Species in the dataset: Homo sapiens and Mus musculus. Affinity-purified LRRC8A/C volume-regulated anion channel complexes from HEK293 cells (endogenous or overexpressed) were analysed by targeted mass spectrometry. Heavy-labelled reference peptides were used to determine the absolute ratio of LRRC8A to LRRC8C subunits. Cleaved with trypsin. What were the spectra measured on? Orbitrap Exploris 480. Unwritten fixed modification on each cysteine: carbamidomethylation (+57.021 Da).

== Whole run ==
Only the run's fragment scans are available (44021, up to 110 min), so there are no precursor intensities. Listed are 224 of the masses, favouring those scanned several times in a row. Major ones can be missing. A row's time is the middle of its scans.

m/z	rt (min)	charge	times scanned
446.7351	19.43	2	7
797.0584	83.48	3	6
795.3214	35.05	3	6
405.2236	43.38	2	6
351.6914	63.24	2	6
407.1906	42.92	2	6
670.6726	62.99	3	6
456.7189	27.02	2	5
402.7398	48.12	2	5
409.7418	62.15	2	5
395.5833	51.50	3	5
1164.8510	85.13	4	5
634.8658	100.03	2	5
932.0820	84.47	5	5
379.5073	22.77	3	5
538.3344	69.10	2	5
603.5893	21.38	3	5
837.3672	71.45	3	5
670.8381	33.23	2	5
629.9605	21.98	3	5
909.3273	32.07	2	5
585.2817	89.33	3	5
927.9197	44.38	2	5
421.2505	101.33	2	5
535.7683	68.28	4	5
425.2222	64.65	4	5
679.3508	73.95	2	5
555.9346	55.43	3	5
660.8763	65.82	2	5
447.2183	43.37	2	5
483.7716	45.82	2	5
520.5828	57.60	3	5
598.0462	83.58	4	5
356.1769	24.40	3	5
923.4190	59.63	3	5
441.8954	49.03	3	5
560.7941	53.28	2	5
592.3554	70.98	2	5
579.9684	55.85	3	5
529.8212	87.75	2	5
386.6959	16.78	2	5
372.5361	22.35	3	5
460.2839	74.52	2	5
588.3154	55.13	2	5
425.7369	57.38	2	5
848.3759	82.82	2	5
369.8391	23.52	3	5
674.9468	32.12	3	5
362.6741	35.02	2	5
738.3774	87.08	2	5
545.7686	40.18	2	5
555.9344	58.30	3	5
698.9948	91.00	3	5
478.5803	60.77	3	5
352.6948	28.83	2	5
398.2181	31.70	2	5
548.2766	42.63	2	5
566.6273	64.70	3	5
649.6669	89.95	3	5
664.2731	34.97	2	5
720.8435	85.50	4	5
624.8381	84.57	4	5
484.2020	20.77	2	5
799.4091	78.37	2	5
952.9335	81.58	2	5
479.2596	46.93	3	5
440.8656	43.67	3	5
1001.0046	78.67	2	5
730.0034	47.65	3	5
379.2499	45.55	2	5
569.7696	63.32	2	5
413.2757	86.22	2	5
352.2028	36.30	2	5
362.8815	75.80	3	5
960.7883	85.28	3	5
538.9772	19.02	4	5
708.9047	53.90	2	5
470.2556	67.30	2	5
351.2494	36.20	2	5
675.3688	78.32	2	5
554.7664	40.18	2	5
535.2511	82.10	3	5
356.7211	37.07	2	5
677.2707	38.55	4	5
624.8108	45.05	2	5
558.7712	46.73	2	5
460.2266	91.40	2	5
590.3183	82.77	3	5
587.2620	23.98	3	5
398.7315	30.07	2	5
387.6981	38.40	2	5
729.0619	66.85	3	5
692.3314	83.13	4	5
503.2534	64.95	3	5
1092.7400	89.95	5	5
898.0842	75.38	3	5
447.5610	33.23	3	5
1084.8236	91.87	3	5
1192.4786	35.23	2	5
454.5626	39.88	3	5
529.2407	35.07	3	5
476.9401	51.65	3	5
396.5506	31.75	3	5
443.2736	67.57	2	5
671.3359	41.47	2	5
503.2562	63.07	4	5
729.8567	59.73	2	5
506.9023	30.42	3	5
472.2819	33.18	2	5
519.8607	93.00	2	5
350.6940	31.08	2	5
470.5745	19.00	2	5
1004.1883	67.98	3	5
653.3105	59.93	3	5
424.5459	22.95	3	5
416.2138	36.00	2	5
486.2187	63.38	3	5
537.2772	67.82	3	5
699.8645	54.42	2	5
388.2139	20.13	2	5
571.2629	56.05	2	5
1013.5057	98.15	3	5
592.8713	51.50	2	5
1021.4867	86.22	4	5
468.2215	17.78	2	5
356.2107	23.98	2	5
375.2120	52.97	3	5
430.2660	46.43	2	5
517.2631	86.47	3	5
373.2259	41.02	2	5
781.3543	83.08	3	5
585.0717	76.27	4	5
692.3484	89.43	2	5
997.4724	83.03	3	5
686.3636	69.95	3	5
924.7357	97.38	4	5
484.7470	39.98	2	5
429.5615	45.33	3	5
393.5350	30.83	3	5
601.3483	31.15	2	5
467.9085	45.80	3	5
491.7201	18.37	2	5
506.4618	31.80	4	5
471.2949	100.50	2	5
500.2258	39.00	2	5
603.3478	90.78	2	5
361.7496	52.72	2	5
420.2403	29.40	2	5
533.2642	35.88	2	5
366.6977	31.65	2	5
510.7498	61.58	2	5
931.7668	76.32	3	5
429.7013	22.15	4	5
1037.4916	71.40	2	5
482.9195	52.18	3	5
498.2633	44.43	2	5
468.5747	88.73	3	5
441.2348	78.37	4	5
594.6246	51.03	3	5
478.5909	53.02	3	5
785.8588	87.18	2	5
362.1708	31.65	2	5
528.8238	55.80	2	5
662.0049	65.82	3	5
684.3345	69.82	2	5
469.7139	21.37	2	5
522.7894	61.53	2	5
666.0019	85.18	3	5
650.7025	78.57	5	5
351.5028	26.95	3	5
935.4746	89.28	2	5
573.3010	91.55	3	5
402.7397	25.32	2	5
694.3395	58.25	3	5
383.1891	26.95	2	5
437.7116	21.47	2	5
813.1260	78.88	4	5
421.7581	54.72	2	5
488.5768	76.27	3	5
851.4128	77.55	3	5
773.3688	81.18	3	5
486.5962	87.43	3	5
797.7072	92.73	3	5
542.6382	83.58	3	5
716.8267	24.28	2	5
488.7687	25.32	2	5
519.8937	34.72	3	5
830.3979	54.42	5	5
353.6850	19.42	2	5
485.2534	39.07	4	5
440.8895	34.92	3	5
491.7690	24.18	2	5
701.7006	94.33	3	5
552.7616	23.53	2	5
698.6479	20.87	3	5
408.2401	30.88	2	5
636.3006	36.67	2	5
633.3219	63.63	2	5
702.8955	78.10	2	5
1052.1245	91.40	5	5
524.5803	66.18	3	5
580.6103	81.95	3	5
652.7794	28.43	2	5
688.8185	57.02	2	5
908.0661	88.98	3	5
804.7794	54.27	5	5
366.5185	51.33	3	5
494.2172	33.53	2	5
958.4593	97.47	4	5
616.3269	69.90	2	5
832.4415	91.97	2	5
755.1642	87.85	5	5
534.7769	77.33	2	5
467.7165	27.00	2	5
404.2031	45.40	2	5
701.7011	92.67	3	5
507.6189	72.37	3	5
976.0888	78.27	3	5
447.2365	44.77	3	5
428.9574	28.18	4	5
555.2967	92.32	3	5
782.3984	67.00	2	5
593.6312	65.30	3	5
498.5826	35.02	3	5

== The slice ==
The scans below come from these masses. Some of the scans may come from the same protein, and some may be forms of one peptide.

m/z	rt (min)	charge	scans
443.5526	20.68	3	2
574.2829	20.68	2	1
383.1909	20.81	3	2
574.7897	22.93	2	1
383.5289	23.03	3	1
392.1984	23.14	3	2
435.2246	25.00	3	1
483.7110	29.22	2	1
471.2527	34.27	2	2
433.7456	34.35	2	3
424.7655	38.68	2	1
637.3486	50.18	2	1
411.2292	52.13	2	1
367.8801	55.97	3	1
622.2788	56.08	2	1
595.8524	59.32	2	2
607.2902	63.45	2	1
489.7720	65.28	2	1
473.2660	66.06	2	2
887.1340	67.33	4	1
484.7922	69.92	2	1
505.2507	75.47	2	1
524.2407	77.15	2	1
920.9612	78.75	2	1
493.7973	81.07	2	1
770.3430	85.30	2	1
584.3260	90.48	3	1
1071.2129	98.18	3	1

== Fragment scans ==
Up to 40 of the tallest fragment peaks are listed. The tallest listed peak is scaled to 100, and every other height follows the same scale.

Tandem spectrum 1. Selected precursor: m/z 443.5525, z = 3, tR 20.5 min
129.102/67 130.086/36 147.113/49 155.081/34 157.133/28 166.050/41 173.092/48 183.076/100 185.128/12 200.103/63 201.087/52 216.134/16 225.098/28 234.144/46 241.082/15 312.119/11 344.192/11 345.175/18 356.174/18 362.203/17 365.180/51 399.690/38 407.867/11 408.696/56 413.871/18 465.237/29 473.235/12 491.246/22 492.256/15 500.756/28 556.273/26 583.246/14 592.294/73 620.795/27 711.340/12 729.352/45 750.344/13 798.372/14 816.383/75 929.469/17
Annotation: 147.11: y1 | 234.14: y2 | 362.20: y3 | 491.25: y4 | 592.29: y5 | 729.35: y6 | 365.18: y6++ | 816.38: y7 | 408.70: y7++ | 929.47: y8 | 465.24: y8++ | 500.76: y9++ | 200.10: b2 | 129.10: y1-H2O | 130.09: y1-NH3 | 216.13: y2-H2O | 344.19: y3-H2O | 345.18: y3-NH3 | 173.09: y3-NH3++ | 473.24: y4-H2O | 711.34: y6-H2O | 356.17: y6-H2O++ | 798.37: y7-H2O | 399.69: y7-H2O++ | 556.27: y10-H2O++ | 620.80: y11-NH3++ | 183.08: b2-NH3 | 312.12: b3-NH3 | 157.13: internal AL-CO | 185.13: internal AL | 201.09: internal EA | 225.10: internal SH
Sequence: AQEALSHTEQSK
Chance of being right: 0.99
Source protein: Huntingtin-interacting protein 1-related protein (HIP1R, O75146)

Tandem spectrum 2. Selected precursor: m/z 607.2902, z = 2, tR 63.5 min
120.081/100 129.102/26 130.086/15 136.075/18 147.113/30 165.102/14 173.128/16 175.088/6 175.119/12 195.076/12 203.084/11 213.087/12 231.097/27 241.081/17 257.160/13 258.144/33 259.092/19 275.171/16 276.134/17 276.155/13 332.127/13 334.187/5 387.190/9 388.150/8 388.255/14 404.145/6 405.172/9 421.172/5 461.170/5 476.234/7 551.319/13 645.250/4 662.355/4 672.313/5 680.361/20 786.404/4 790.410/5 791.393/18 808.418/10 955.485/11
Annotation: 147.11: y1 | 275.17: y2 | 388.26: y3 | 551.32: y4 | 680.36: y5 | 808.42: y6 | 955.49: y7 | 259.09: b2 | 129.10: y1-H2O | 130.09: y1-NH3 | 257.16: y2-H2O | 258.14: y2-NH3 | 662.36: y5-H2O | 790.41: y6-H2O | 791.39: y6-NH3 | 241.08: b2-H2O | 388.15: b3-H2O | 645.25: b5-H2O | 231.10: a2 | 276.13: internal FQ | 421.17: internal QEY | 120.08: imm(F) | 136.08: imm(Y)
Sequence: EEFQEYLQK
Chance of being right: 0.99
Source protein: Sorting nexin-14 (SNX14, Q9Y5W7)

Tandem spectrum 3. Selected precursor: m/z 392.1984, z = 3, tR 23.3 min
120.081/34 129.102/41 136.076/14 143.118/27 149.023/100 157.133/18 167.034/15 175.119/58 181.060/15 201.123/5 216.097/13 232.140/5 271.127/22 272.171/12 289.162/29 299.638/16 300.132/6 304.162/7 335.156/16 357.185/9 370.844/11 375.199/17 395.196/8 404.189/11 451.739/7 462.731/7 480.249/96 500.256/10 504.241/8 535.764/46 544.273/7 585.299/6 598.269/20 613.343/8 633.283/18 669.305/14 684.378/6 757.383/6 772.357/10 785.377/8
Annotation: 175.12: y1 | 304.16: y2 | 375.20: y3 | 504.24: y4 | 633.28: y5 | 395.20: y6++ | 451.74: y7++ | 480.25: y8++ | 544.27: y9++ | 216.10: b2 | 357.19: y3-H2O | 772.36: y6-NH3 | 535.76: y9-NH3++
Sequence: SQGLREEAER
Chance of being right: 0.99
Source protein: Huntingtin-interacting protein 1-related protein (HIP1R, O75146)

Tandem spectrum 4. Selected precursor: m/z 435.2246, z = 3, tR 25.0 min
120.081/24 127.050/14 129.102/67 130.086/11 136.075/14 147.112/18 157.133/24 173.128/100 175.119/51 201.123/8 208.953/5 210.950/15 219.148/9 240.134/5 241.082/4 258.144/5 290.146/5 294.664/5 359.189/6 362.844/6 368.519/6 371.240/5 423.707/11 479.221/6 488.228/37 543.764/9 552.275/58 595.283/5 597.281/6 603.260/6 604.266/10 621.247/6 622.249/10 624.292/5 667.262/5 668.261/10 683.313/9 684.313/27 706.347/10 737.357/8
Annotation: 175.12: y1 | 294.66: y4++ | 359.19: y5++ | 423.71: y6++ | 488.23: y7++ | 552.28: y8++ | 368.52: y8+++ | 201.12: b2 | 479.22: y7-H2O++ | 543.76: y8-NH3++ | 173.13: a2 | 240.13: internal KE-H2O | 258.14: internal KE
Sequence: SLKEEEQERR
Chance of being right: 0.99
Source protein: G patch domain-containing protein 11 (GPATCH11, Q8N954)

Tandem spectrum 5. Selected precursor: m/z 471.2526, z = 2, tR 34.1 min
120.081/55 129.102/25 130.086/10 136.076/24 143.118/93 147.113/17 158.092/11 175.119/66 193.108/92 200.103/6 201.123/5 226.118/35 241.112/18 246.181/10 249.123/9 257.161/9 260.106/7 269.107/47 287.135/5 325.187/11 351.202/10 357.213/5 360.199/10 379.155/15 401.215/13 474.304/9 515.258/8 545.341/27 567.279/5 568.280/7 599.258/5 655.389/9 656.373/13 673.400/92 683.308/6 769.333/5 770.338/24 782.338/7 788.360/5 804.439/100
Annotation: 175.12: y1 | 474.30: y4 | 545.34: y5 | 673.40: y6 | 804.44: y7 | 269.11: b2 | 158.09: y1-NH3 | 257.16: y2-NH3 | 655.39: y6-H2O | 656.37: y6-NH3 | 379.16: b3-H2O | 241.11: a2 | 200.10: internal QA | 201.12: internal SL | 260.11: internal MQ | 287.14: internal QAS
Sequence: HMQASLVR
Chance of being right: 0.99
Source protein: Huntingtin-interacting protein 1-related protein (HIP1R, O75146)

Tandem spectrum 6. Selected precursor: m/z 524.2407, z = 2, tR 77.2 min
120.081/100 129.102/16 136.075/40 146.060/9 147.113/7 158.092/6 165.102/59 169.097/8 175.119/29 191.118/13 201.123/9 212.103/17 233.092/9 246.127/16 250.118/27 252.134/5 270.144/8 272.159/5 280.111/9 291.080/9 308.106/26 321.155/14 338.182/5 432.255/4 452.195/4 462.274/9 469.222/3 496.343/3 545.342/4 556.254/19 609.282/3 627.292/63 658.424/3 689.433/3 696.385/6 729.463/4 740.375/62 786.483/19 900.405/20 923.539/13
Annotation: 175.12: y1 | 338.18: y2 | 469.22: y3 | 556.25: y4 | 627.29: y5 | 740.38: y6 | 900.41: y7 | 308.11: b2 | 158.09: y1-NH3 | 321.16: y2-NH3 | 452.20: y3-NH3 | 609.28: y5-H2O | 280.11: a2 | 272.16: internal IAS | 120.08: imm(F) | 136.08: imm(Y)
Sequence: FCIASMYR
Chance of being right: 0.99
Source protein: Isoform 13 of Myomegalin (PDE4DIP, Q5VU43-13) (or a close relative)

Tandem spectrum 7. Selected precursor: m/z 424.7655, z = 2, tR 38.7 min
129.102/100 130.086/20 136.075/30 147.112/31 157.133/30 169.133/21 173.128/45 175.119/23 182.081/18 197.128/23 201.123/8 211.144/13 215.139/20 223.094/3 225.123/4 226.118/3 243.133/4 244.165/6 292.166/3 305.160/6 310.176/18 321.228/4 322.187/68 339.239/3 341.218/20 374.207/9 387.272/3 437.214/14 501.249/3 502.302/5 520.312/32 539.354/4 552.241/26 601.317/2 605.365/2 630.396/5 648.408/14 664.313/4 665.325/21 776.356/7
Annotation: 147.11: y1 | 310.18: y2 | 520.31: y4 | 648.41: y5 | 201.12: b2 | 539.35: b5 | 129.10: y1-H2O | 130.09: y1-NH3 | 292.17: y2-H2O | 502.30: y4-H2O | 173.13: a2 | 339.24: internal LKP | 374.21: internal PLY | 136.08: imm(Y)
Sequence: SLKPLYK
Chance of being right: 0.95
Source protein: Isoform 13 of Myomegalin (PDE4DIP, Q5VU43-13) (or a close relative)

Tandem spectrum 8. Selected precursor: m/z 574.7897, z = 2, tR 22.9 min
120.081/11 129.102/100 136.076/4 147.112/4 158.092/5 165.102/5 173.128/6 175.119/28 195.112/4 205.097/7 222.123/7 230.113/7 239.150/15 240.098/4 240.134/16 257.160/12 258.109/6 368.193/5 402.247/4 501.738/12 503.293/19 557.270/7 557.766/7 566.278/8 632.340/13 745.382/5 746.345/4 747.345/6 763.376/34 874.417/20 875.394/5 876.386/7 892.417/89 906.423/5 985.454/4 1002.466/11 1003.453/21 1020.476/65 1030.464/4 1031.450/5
Annotation: 175.12: y1 | 402.25: y3 | 503.29: y4 | 632.34: y5 | 763.38: y6 | 892.42: y7 | 1020.48: y8 | 257.16: b2 | 875.39: b7 | 158.09: y1-NH3 | 746.35: y6-NH3 | 1002.47: y8-H2O | 1003.45: y8-NH3 | 501.74: y8-H2O++ | 239.15: b2-H2O | 240.13: b2-NH3 | 368.19: b3-H2O | 566.28: p-NH3++ | 230.11: internal TQ | 240.10: internal QE-H2O | 258.11: internal QE
Sequence: KQEMETQVR
Chance of being right: 0.99
Source protein: Huntingtin-interacting protein 1-related protein (HIP1R, O75146)

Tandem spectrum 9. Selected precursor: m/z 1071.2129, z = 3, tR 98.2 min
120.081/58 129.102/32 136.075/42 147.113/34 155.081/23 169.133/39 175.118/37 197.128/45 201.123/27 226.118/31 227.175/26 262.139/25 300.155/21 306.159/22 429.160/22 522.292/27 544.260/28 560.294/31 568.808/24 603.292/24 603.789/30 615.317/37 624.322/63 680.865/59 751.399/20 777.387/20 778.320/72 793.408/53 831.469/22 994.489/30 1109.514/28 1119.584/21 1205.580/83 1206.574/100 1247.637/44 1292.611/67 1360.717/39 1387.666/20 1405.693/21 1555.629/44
Annotation: 147.11: y1 | 262.14: y2 | 522.29: y4 | 751.40: y6 | 994.49: y9 | 1205.58: y11 | 603.29: y11++ | 1292.61: y12 | 1405.69: y13 | 227.18: b2 | 831.47: b7 | 1119.58: b10 | 560.29: b10++ | 1247.64: b11 | 624.32: b11++ | 1360.72: b12 | 680.87: b12++ | 129.10: y1-H2O | 615.32: b11-H2O++ | 201.12: internal LS | 300.16: internal LAD | 120.08: imm(F) | 603.79: y11++ isotope | 1206.57: y11 isotope
Sequence: LLQHPELSNSQLLADFLSPNGGETQFLDK
Chance of being right: 0.90
Source protein: Sorting nexin-14 (SNX14, Q9Y5W7)

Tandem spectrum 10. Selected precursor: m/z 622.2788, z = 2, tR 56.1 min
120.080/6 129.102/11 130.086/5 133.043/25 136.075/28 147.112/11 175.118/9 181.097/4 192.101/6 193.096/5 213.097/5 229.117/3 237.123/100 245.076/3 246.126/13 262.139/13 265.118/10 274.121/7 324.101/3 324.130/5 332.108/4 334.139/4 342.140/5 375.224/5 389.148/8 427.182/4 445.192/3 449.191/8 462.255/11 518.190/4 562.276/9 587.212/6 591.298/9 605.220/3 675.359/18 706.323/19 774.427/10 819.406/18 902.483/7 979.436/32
Annotation: 147.11: y1 | 262.14: y2 | 375.22: y3 | 462.26: y4 | 591.30: y5 | 706.32: y6 | 819.41: y7 | 979.44: y8 | 265.12: b2 | 129.10: y1-H2O | 130.09: y1-NH3 | 237.12: a2 | 229.12: internal LD | 245.08: internal DE | 246.13: internal CL-CO | 274.12: internal CL | 324.10: internal YC | 332.11: internal DES | 389.15: internal CLD | 445.19: internal LDES | 518.19: internal CLDE | 133.04: imm(C(cam)) | 136.08: imm(Y)
Sequence: TYCLDESIDK
Chance of being right: 0.99
Source protein: Sorting nexin-14 (SNX14, Q9Y5W7)

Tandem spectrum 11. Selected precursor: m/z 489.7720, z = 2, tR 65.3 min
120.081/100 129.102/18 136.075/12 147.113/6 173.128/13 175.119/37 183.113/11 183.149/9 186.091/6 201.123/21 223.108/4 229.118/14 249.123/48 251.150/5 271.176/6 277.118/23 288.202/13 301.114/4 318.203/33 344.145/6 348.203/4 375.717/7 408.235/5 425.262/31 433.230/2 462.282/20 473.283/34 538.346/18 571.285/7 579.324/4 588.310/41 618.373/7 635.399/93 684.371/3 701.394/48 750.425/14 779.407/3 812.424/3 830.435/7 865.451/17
Annotation: 175.12: y1 | 288.20: y2 | 425.26: y3 | 538.35: y4 | 635.40: y5 | 318.20: y5++ | 750.43: y6 | 375.72: y6++ | 865.45: y7 | 433.23: y7++ | 229.12: b2 | 344.15: b3 | 271.18: y2-NH3 | 408.24: y3-NH3 | 618.37: y5-NH3 | 201.12: a2 | 251.15: internal LH | 348.20: internal PLH
Sequence: LDDPLHLR
Chance of being right: 0.99
Source protein: Huntingtin-interacting protein 1-related protein (HIP1R, O75146)

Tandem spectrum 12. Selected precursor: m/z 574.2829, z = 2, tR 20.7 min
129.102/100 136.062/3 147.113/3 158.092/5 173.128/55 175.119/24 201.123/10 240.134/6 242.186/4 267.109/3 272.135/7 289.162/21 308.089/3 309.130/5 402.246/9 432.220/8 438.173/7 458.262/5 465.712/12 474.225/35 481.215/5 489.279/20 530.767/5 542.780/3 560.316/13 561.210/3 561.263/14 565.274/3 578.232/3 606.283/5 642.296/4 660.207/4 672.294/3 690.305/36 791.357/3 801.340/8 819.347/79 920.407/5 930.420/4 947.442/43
Against scan 4, this peptide measures about 156.10 Da lighter. The peaks in common include that scan's b2 and y1. Shifted by that mass, divided by the ion's charge: scan 4's y8++ to 474.23 (y7++ here).
Annotation: 175.12: y1 | 432.22: y3 | 561.26: y4 | 690.31: y5 | 819.35: y6 | 947.44: y7 | 474.23: y7++ | 530.77: y8++ | 201.12: b2 | 458.26: b4 | 158.09: y1-NH3 | 672.29: y5-H2O | 801.34: y6-H2O | 930.42: y7-NH3 | 465.71: y7-NH3++ | 173.13: a2 | 565.27: p-H2O++ | 242.19: internal LK
Sequence: SLKEEEQER
Chance of being right: 0.99
Source protein: G patch domain-containing protein 11 (GPATCH11, Q8N954)

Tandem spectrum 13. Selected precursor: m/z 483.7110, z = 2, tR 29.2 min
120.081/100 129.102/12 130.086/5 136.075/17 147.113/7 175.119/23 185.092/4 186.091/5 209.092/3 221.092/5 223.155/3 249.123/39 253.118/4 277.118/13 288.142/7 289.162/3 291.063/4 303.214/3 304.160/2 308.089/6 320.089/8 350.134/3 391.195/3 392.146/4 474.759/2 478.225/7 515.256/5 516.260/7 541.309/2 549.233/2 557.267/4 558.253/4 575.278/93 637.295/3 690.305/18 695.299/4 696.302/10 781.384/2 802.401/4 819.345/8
Annotation: 175.12: y1 | 304.16: y2 | 391.20: y3 | 478.23: y4 | 575.28: y5 | 288.14: y5++ | 690.31: y6 | 819.35: y7 | 277.12: b2 | 392.15: b3 | 557.27: y5-H2O | 558.25: y5-NH3 | 249.12: a2 | 185.09: internal PS | 120.08: imm(F)
Sequence: FEDPSSER
Chance of being right: 0.99
Source protein: Sorting nexin-14 (SNX14, Q9Y5W7)

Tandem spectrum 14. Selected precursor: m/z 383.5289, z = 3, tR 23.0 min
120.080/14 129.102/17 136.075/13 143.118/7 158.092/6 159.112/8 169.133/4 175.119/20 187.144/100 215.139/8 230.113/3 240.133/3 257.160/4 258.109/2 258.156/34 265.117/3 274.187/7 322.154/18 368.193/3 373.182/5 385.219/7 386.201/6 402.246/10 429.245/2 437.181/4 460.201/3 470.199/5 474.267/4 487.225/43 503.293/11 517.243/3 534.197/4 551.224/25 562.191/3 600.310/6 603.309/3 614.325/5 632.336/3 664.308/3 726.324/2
The same neutral mass as scan 8, in a different charge state and at about the same time. Shared peaks include that scan's b2, y1, y3, y4 and y5.
Annotation: 175.12: y1 | 274.19: y2 | 402.25: y3 | 503.29: y4 | 632.34: y5 | 257.16: b2 | 386.20: b3 | 517.24: b4 | 158.09: y1-NH3 | 385.22: y3-NH3 | 614.33: y5-H2O | 373.18: y6-H2O++ | 240.13: b2-NH3 | 120.08: b2-H2O++ | 368.19: b3-H2O
Sequence: KQEMETQVR
Chance of being right: 0.99
Source protein: Huntingtin-interacting protein 1-related protein (HIP1R, O75146)

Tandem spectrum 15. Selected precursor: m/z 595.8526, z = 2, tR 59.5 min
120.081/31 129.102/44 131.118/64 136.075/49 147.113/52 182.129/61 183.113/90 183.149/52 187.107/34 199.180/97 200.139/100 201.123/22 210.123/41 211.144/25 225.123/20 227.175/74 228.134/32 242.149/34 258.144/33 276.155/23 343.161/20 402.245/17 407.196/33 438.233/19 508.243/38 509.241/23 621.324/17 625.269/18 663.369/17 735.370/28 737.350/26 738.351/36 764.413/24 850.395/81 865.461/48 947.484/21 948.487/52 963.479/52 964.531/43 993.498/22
Annotation: 147.11: y1 | 663.37: y6 | 764.41: y7 | 865.46: y8 | 964.53: y9 | 227.18: b2 | 129.10: y1-H2O | 258.14: y2-NH3 | 199.18: a2
Sequence: LLVTTSTSLQK
Chance of being right: 0.99
Source protein: Huntingtin-interacting protein 1-related protein (HIP1R, O75146)

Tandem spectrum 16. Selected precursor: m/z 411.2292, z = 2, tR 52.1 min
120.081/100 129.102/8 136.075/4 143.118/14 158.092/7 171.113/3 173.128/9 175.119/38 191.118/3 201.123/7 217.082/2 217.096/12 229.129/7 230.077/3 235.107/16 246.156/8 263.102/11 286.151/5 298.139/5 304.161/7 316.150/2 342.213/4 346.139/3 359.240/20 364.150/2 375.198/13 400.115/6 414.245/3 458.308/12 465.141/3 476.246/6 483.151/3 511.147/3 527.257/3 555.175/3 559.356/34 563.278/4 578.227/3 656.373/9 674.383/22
Annotation: 175.12: y1 | 246.16: y2 | 359.24: y3 | 458.31: y4 | 559.36: y5 | 674.38: y6 | 263.10: b2 | 364.15: b3 | 158.09: y1-NH3 | 229.13: y2-NH3 | 342.21: y3-NH3 | 656.37: y6-H2O | 346.14: b3-H2O | 235.11: a2 | 173.13: internal TV-CO | 201.12: internal TV | 217.08: internal DT | 298.14: internal DTV-H2O | 316.15: internal DTV | 120.08: imm(F)
Sequence: FDTVIAR
Chance of being right: 0.99
Source protein: Isoform 13 of Myomegalin (PDE4DIP, Q5VU43-13) (or a close relative)

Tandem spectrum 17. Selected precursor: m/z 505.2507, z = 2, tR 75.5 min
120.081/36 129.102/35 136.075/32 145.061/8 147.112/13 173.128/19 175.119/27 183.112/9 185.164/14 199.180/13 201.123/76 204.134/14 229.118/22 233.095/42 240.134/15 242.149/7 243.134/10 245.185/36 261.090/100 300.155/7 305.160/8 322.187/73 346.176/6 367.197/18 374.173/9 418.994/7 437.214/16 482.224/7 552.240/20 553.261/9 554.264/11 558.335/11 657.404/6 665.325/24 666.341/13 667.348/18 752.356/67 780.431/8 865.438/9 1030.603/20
Annotation: 175.12: y1 | 322.19: y2 | 437.21: y3 | 552.24: y4 | 665.33: y5 | 752.36: y6 | 865.44: y7 | 145.06: b2 | 305.16: y2-NH3 | 240.13: b3-H2O | 120.08: imm(F)
Sequence: GSLSLDDFR
Chance of being right: 0.99
Source protein: Sorting nexin-14 (SNX14, Q9Y5W7)
Probably co-isolated: DLILADYGK [z=2] - 147.11: y1 | 204.13: y2 | 229.12: b2 | 367.20: y3 | 482.22: y4 | 553.26: y5 | 666.34: y6

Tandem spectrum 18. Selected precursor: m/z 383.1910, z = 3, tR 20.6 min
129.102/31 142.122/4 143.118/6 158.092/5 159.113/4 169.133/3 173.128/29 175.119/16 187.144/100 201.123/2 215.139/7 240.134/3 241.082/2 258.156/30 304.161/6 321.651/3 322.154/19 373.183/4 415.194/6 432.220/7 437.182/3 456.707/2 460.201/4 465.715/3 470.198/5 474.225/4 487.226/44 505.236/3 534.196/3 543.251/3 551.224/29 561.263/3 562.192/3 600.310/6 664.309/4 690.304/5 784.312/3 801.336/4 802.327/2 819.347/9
The same neutral mass as scan 12, at another charge and at about the same time. The peaks in common include scan 12's b2, y1, y3, y4, y5, y6 and y7++.
Annotation: 175.12: y1 | 304.16: y2 | 432.22: y3 | 561.26: y4 | 690.30: y5 | 819.35: y6 | 474.23: y7++ | 201.12: b2 | 487.23: b8++ | 158.09: y1-NH3 | 415.19: y3-NH3 | 543.25: y4-H2O | 801.34: y6-H2O | 802.33: y6-NH3 | 465.72: y7-NH3++ | 173.13: a2
Sequence: SLKEEEQER
Chance of being right: 0.99
Source protein: G patch domain-containing protein 11 (GPATCH11, Q8N954)

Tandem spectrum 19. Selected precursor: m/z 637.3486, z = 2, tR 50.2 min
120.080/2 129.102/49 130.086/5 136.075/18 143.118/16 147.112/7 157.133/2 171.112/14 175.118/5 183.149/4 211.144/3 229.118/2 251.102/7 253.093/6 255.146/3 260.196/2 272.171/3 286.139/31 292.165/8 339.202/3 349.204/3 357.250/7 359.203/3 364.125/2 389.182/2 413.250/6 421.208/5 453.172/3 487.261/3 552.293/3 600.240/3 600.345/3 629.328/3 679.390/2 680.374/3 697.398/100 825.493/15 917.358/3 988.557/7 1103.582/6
Annotation: 175.12: y1 | 272.17: y2 | 359.20: y3 | 487.26: y4 | 600.35: y5 | 697.40: y6 | 349.20: y6++ | 825.49: y7 | 413.25: y7++ | 988.56: y8 | 1103.58: y9 | 552.29: y9++ | 171.11: b2 | 286.14: b3 | 255.15: y2-NH3 | 292.17: y5-NH3++ | 679.39: y6-H2O | 680.37: y6-NH3 | 143.12: a2 | 183.15: internal PI-CO | 211.14: internal PI | 229.12: internal LD | 339.20: internal PIQ | 136.08: imm(Y)
Sequence: GLDYKPIQSPR
Chance of being right: 0.99
Source protein: Isoform 13 of Myomegalin (PDE4DIP, Q5VU43-13) (or a close relative)
Probably co-isolated: HDEAFSTEPLK [z=2] - 147.11: y1 | 253.09: b2 | 260.20: y2 | 357.25: y3 | 453.17: b4 | 600.24: b5 | 917.36: b8

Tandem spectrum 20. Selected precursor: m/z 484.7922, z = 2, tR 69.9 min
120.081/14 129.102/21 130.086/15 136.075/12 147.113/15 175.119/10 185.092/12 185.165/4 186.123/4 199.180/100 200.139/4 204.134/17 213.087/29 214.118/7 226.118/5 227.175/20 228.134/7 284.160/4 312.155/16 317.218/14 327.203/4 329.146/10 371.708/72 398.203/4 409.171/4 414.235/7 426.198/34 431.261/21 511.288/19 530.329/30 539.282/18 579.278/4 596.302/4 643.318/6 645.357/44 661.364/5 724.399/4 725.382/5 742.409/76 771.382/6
Annotation: 147.11: y1 | 204.13: y2 | 317.22: y3 | 431.26: y4 | 530.33: y5 | 645.36: y6 | 742.41: y7 | 371.71: y7++ | 227.18: b2 | 129.10: y1-H2O | 130.09: y1-NH3 | 186.12: y2-H2O | 414.24: y4-NH3 | 724.40: y7-H2O | 725.38: y7-NH3 | 199.18: a2 | 185.09: internal PD-CO | 200.14: internal NL-CO | 213.09: internal PD | 214.12: internal VN | 228.13: internal NL | 312.16: internal PDV | 327.20: internal VNL | 329.15: internal DVN | 426.20: internal PDVN | 539.28: internal PDVNL | 596.30: internal PDVNLG
Sequence: ILPDVNLGK
Chance of being right: 0.99
Source protein: Sorting nexin-14 (SNX14, Q9Y5W7)

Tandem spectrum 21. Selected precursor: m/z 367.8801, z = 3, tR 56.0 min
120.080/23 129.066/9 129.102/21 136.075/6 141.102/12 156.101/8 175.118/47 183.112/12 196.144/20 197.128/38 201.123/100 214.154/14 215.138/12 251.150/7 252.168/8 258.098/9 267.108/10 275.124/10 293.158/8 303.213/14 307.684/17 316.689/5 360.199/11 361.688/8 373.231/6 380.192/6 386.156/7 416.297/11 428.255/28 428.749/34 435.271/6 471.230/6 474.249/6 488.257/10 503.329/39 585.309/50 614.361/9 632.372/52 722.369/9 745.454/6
Annotation: 175.12: y1 | 303.21: y2 | 416.30: y3 | 503.33: y4 | 252.17: y4++ | 632.37: y5 | 316.69: y5++ | 745.45: y6 | 373.23: y6++ | 614.36: y5-H2O | 307.68: y5-H2O++ | 428.26: y7-H2O++ | 428.75: y7-NH3++ | 201.12: a2
Sequence: DLQIESLKR
Chance of being right: 0.99
Source protein: Huntingtin-interacting protein 1-related protein (HIP1R, O75146)

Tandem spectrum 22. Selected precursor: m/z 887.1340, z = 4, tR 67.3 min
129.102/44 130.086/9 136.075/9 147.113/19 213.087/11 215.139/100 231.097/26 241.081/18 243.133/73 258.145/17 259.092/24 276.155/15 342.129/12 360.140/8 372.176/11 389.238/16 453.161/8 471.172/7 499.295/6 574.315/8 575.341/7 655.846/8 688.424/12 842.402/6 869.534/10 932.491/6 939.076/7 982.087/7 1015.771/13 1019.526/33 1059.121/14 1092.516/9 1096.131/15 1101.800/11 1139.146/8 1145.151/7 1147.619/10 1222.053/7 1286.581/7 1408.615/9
Annotation: 147.11: y1 | 276.16: y2 | 389.24: y3 | 575.34: y5 | 688.42: y6 | 932.49: y8 | 1019.53: y9 | 1147.62: y10 | 574.32: y10++ | 655.85: y11++ | 842.40: y14++ | 1092.52: y18++ | 939.08: y23+++ | 982.09: y24+++ | 1015.77: y25+++ | 1101.80: y27+++ | 243.13: b2 | 372.18: b3 | 129.10: y1-H2O | 130.09: y1-NH3 | 258.15: y2-H2O | 215.14: a2 | 213.09: internal ET-H2O | 231.10: internal ET | 241.08: internal EE-H2O | 259.09: internal EE | 342.13: internal EET-H2O | 360.14: internal EET | 136.08: imm(Y)
Sequence: LEEETEEDEEEKEQDEDEYKSEDLSVLEK
Chance of being right: 0.99
Source protein: G patch domain-containing protein 11 (GPATCH11, Q8N954)

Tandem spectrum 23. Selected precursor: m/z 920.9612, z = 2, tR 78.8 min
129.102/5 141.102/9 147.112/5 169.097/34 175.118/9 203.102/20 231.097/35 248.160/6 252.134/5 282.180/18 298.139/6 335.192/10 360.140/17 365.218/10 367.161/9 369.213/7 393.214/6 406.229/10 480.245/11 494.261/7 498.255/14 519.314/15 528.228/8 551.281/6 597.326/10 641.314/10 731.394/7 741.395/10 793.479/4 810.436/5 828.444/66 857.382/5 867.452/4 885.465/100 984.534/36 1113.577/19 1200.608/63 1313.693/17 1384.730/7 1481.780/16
Annotation: 147.11: y1 | 248.16: y2 | 335.19: y3 | 406.23: y4 | 519.31: y5 | 731.39: y7 | 828.44: y8 | 885.47: y9 | 984.53: y10 | 1113.58: y11 | 1200.61: y12 | 1313.69: y13 | 1384.73: y14 | 1481.78: y15 | 741.40: y15++ | 231.10: b2 | 360.14: b3 | 528.23: b5 | 641.31: b6 | 857.38: b8 | 129.10: y1-H2O | 810.44: y8-H2O | 867.45: y9-H2O | 203.10: a2 | 141.10: internal PA-CO | 169.10: internal PA | 252.13: internal GPP | 282.18: internal PAL | 298.14: internal EPA | 367.16: internal GPPD | 369.21: internal PALS | 494.26: internal PPDLA | 498.26: internal PALSE | 597.33: internal PALSEV
Sequence: TEEPALSEVGPPDLASTK
Chance of being right: 0.99
Source protein: Isoform 13 of Myomegalin (PDE4DIP, Q5VU43-13) (or a close relative)

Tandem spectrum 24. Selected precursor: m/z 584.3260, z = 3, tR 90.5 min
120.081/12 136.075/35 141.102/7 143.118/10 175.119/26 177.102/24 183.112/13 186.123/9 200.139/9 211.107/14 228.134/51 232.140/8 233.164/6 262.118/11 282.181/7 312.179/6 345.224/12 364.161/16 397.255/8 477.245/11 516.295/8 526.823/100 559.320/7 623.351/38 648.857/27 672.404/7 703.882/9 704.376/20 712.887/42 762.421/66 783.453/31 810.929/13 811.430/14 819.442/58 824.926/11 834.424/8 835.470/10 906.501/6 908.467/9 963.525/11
Annotation: 175.12: y1 | 516.30: y4 | 783.45: y7 | 526.82: y9++ | 648.86: y11++ | 712.89: y12++ | 762.42: y13++ | 819.44: y14++ | 228.13: b2 | 703.88: y12-H2O++ | 704.38: y12-NH3++ | 810.93: y14-NH3++ | 211.11: b2-NH3 | 200.14: a2 | 811.43: y14-NH3++ isotope
Sequence: INVQEDIRPGLPMLR
Chance of being right: 0.99
Source protein: G patch domain-containing protein 11 (GPATCH11, Q8N954)

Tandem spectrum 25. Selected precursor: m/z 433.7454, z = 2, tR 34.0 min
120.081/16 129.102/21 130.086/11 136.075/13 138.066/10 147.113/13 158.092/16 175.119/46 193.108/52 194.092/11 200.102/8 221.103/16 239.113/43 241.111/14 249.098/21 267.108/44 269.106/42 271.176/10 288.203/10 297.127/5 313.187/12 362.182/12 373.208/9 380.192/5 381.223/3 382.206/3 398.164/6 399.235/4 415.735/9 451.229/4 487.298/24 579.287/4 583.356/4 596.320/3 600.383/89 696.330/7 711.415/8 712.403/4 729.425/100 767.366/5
Annotation: 175.12: y1 | 288.20: y2 | 487.30: y4 | 600.38: y5 | 729.43: y6 | 267.11: b2 | 380.19: b3 | 451.23: b4 | 579.29: b5 | 158.09: y1-NH3 | 271.18: y2-NH3 | 399.24: y3-NH3 | 583.36: y5-NH3 | 711.42: y6-H2O | 712.40: y6-NH3 | 249.10: b2-H2O | 362.18: b3-H2O | 239.11: a2 | 200.10: internal AQ | 313.19: internal LAQ
Sequence: HELAQLR
Chance of being right: 0.99
Source protein: Huntingtin-interacting protein 1-related protein (HIP1R, O75146)

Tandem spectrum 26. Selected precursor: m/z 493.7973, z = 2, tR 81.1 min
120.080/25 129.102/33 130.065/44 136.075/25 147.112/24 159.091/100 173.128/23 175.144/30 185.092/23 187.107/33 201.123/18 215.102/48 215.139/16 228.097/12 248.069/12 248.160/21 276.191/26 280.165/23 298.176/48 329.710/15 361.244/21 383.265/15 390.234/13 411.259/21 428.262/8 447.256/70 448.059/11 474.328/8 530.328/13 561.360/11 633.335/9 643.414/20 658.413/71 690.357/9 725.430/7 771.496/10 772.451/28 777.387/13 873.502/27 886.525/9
Annotation: 147.11: y1 | 248.16: y2 | 361.24: y3 | 474.33: y4 | 561.36: y5 | 658.41: y6 | 329.71: y6++ | 771.50: y7 | 886.53: y8 | 215.10: b2 | 129.10: y1-H2O | 187.11: a2 | 280.17: internal IPS-H2O | 298.18: internal IPS | 411.26: internal IPSI
Sequence: VDIPSIITK at M+1
Chance of being right: 0.90
Source protein: Sorting nexin-14 (SNX14, Q9Y5W7)

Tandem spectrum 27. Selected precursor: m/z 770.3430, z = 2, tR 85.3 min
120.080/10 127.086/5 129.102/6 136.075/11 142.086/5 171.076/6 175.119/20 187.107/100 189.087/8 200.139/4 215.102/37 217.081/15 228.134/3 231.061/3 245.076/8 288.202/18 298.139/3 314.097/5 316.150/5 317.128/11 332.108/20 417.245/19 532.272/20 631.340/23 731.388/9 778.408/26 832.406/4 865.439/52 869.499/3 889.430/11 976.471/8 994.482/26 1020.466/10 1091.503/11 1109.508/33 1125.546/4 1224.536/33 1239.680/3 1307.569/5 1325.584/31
Annotation: 175.12: y1 | 288.20: y2 | 417.25: y3 | 532.27: y4 | 631.34: y5 | 778.41: y6 | 865.44: y7 | 994.48: y8 | 1109.51: y9 | 1224.54: y10 | 1325.58: y11 | 215.10: b2 | 316.15: b3 | 976.47: y8-H2O | 1091.50: y9-H2O | 1307.57: y11-H2O | 298.14: b3-H2O | 187.11: a2 | 189.09: internal TD-CO | 217.08: internal TD | 231.06: internal DD | 245.08: internal DE | 314.10: internal TDD-H2O | 332.11: internal TDD | 120.08: imm(F)
Sequence: DVTDDESFVDELR
Chance of being right: 0.99
Source protein: Sorting nexin-14 (SNX14, Q9Y5W7)

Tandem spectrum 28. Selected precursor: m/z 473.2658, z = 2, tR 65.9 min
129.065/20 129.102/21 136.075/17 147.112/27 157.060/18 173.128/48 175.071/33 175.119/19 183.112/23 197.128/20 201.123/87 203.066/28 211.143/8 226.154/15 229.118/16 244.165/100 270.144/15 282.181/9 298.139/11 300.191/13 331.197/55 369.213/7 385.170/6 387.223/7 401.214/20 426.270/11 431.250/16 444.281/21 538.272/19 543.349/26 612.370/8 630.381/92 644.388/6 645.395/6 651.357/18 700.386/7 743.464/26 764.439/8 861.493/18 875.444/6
Annotation: 147.11: y1 | 229.12: b2 | 129.10: y1-H2O | 700.39: y6-NH3 | 201.12: a2
Sequence: DLQIESLK
Chance of being right: 0.85
Also possible: none of these, probability 0.15
Source protein: Huntingtin-interacting protein 1-related protein (HIP1R, O75146)
Probably co-isolated: EVVETPLLHPER [z=3] - 175.12: y1 | 401.21: y3 | 538.27: y4 | 651.36: y5 | 764.44: y6 | 861.49: y7

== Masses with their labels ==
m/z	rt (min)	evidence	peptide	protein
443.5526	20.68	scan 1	AQEALSHTEQSK	HIP1R
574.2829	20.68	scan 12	SLKEEEQER	GPATCH11
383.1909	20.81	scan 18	SLKEEEQER	GPATCH11
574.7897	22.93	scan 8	KQEMETQVR	HIP1R
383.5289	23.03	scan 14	KQEMETQVR	HIP1R
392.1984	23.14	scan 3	SQGLREEAER	HIP1R
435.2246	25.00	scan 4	SLKEEEQERR	GPATCH11
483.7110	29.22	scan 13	FEDPSSER	SNX14
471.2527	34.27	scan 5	HMQASLVR	HIP1R
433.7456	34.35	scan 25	HELAQLR	HIP1R
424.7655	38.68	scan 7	SLKPLYK	PDE4DIP (or a close relative)
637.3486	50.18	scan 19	GLDYKPIQSPR	PDE4DIP (or a close relative)
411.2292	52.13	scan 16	FDTVIAR	PDE4DIP (or a close relative)
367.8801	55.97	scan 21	DLQIESLKR	HIP1R
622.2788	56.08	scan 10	TYCLDESIDK	SNX14
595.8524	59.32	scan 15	LLVTTSTSLQK	HIP1R
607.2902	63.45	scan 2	EEFQEYLQK	SNX14
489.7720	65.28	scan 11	LDDPLHLR	HIP1R
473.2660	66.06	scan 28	DLQIESLK	HIP1R
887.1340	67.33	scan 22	LEEETEEDEEEKEQDEDEYKSEDLSVLEK	GPATCH11
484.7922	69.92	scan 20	ILPDVNLGK	SNX14
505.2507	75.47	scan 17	GSLSLDDFR	SNX14
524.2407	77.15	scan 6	FCIASMYR	PDE4DIP (or a close relative)
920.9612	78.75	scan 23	TEEPALSEVGPPDLASTK	PDE4DIP (or a close relative)
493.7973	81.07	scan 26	VDIPSIITK at M+1	SNX14
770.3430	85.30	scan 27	DVTDDESFVDELR	SNX14
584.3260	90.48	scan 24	INVQEDIRPGLPMLR	GPATCH11
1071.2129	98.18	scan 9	LLQHPELSNSQLLADFLSPNGGETQFLDK	SNX14

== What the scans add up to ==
- Scans 1, 3, 5, 8, 11, 14, 15, 21, 25 and 28: 9 peptides of Huntingtin-interacting protein 1-related protein (HIP1R, O75146). These scans cover residues 353-361, 414-420, 429-438, 531-542, 642-649, 747-754, 836-846 and 978-986 of its 1068 residues.
- Scans 2, 9, 10, 13, 17, 20, 26 and 27: 8 peptides of Sorting nexin-14 (SNX14, Q9Y5W7). These scans cover residues 155-167, 184-192, 399-408, 484-492, 575-582 and 658-704 of its 946 residues.
- Scans 4, 12, 18, 22 and 24: 4 peptides of G patch domain-containing protein 11 (GPATCH11, Q8N954). These scans cover residues 39-53, 76-85 and 216-244 of its 285 residues.
- Scans 6, 7, 16, 19 and 23: 5 peptides of Isoform 13 of Myomegalin (PDE4DIP, Q5VU43-13). These scans cover residues 64-70, 91-98, 208-225, 297-307 and 340-346 of its 1116 residues. Each could also come from a close relative.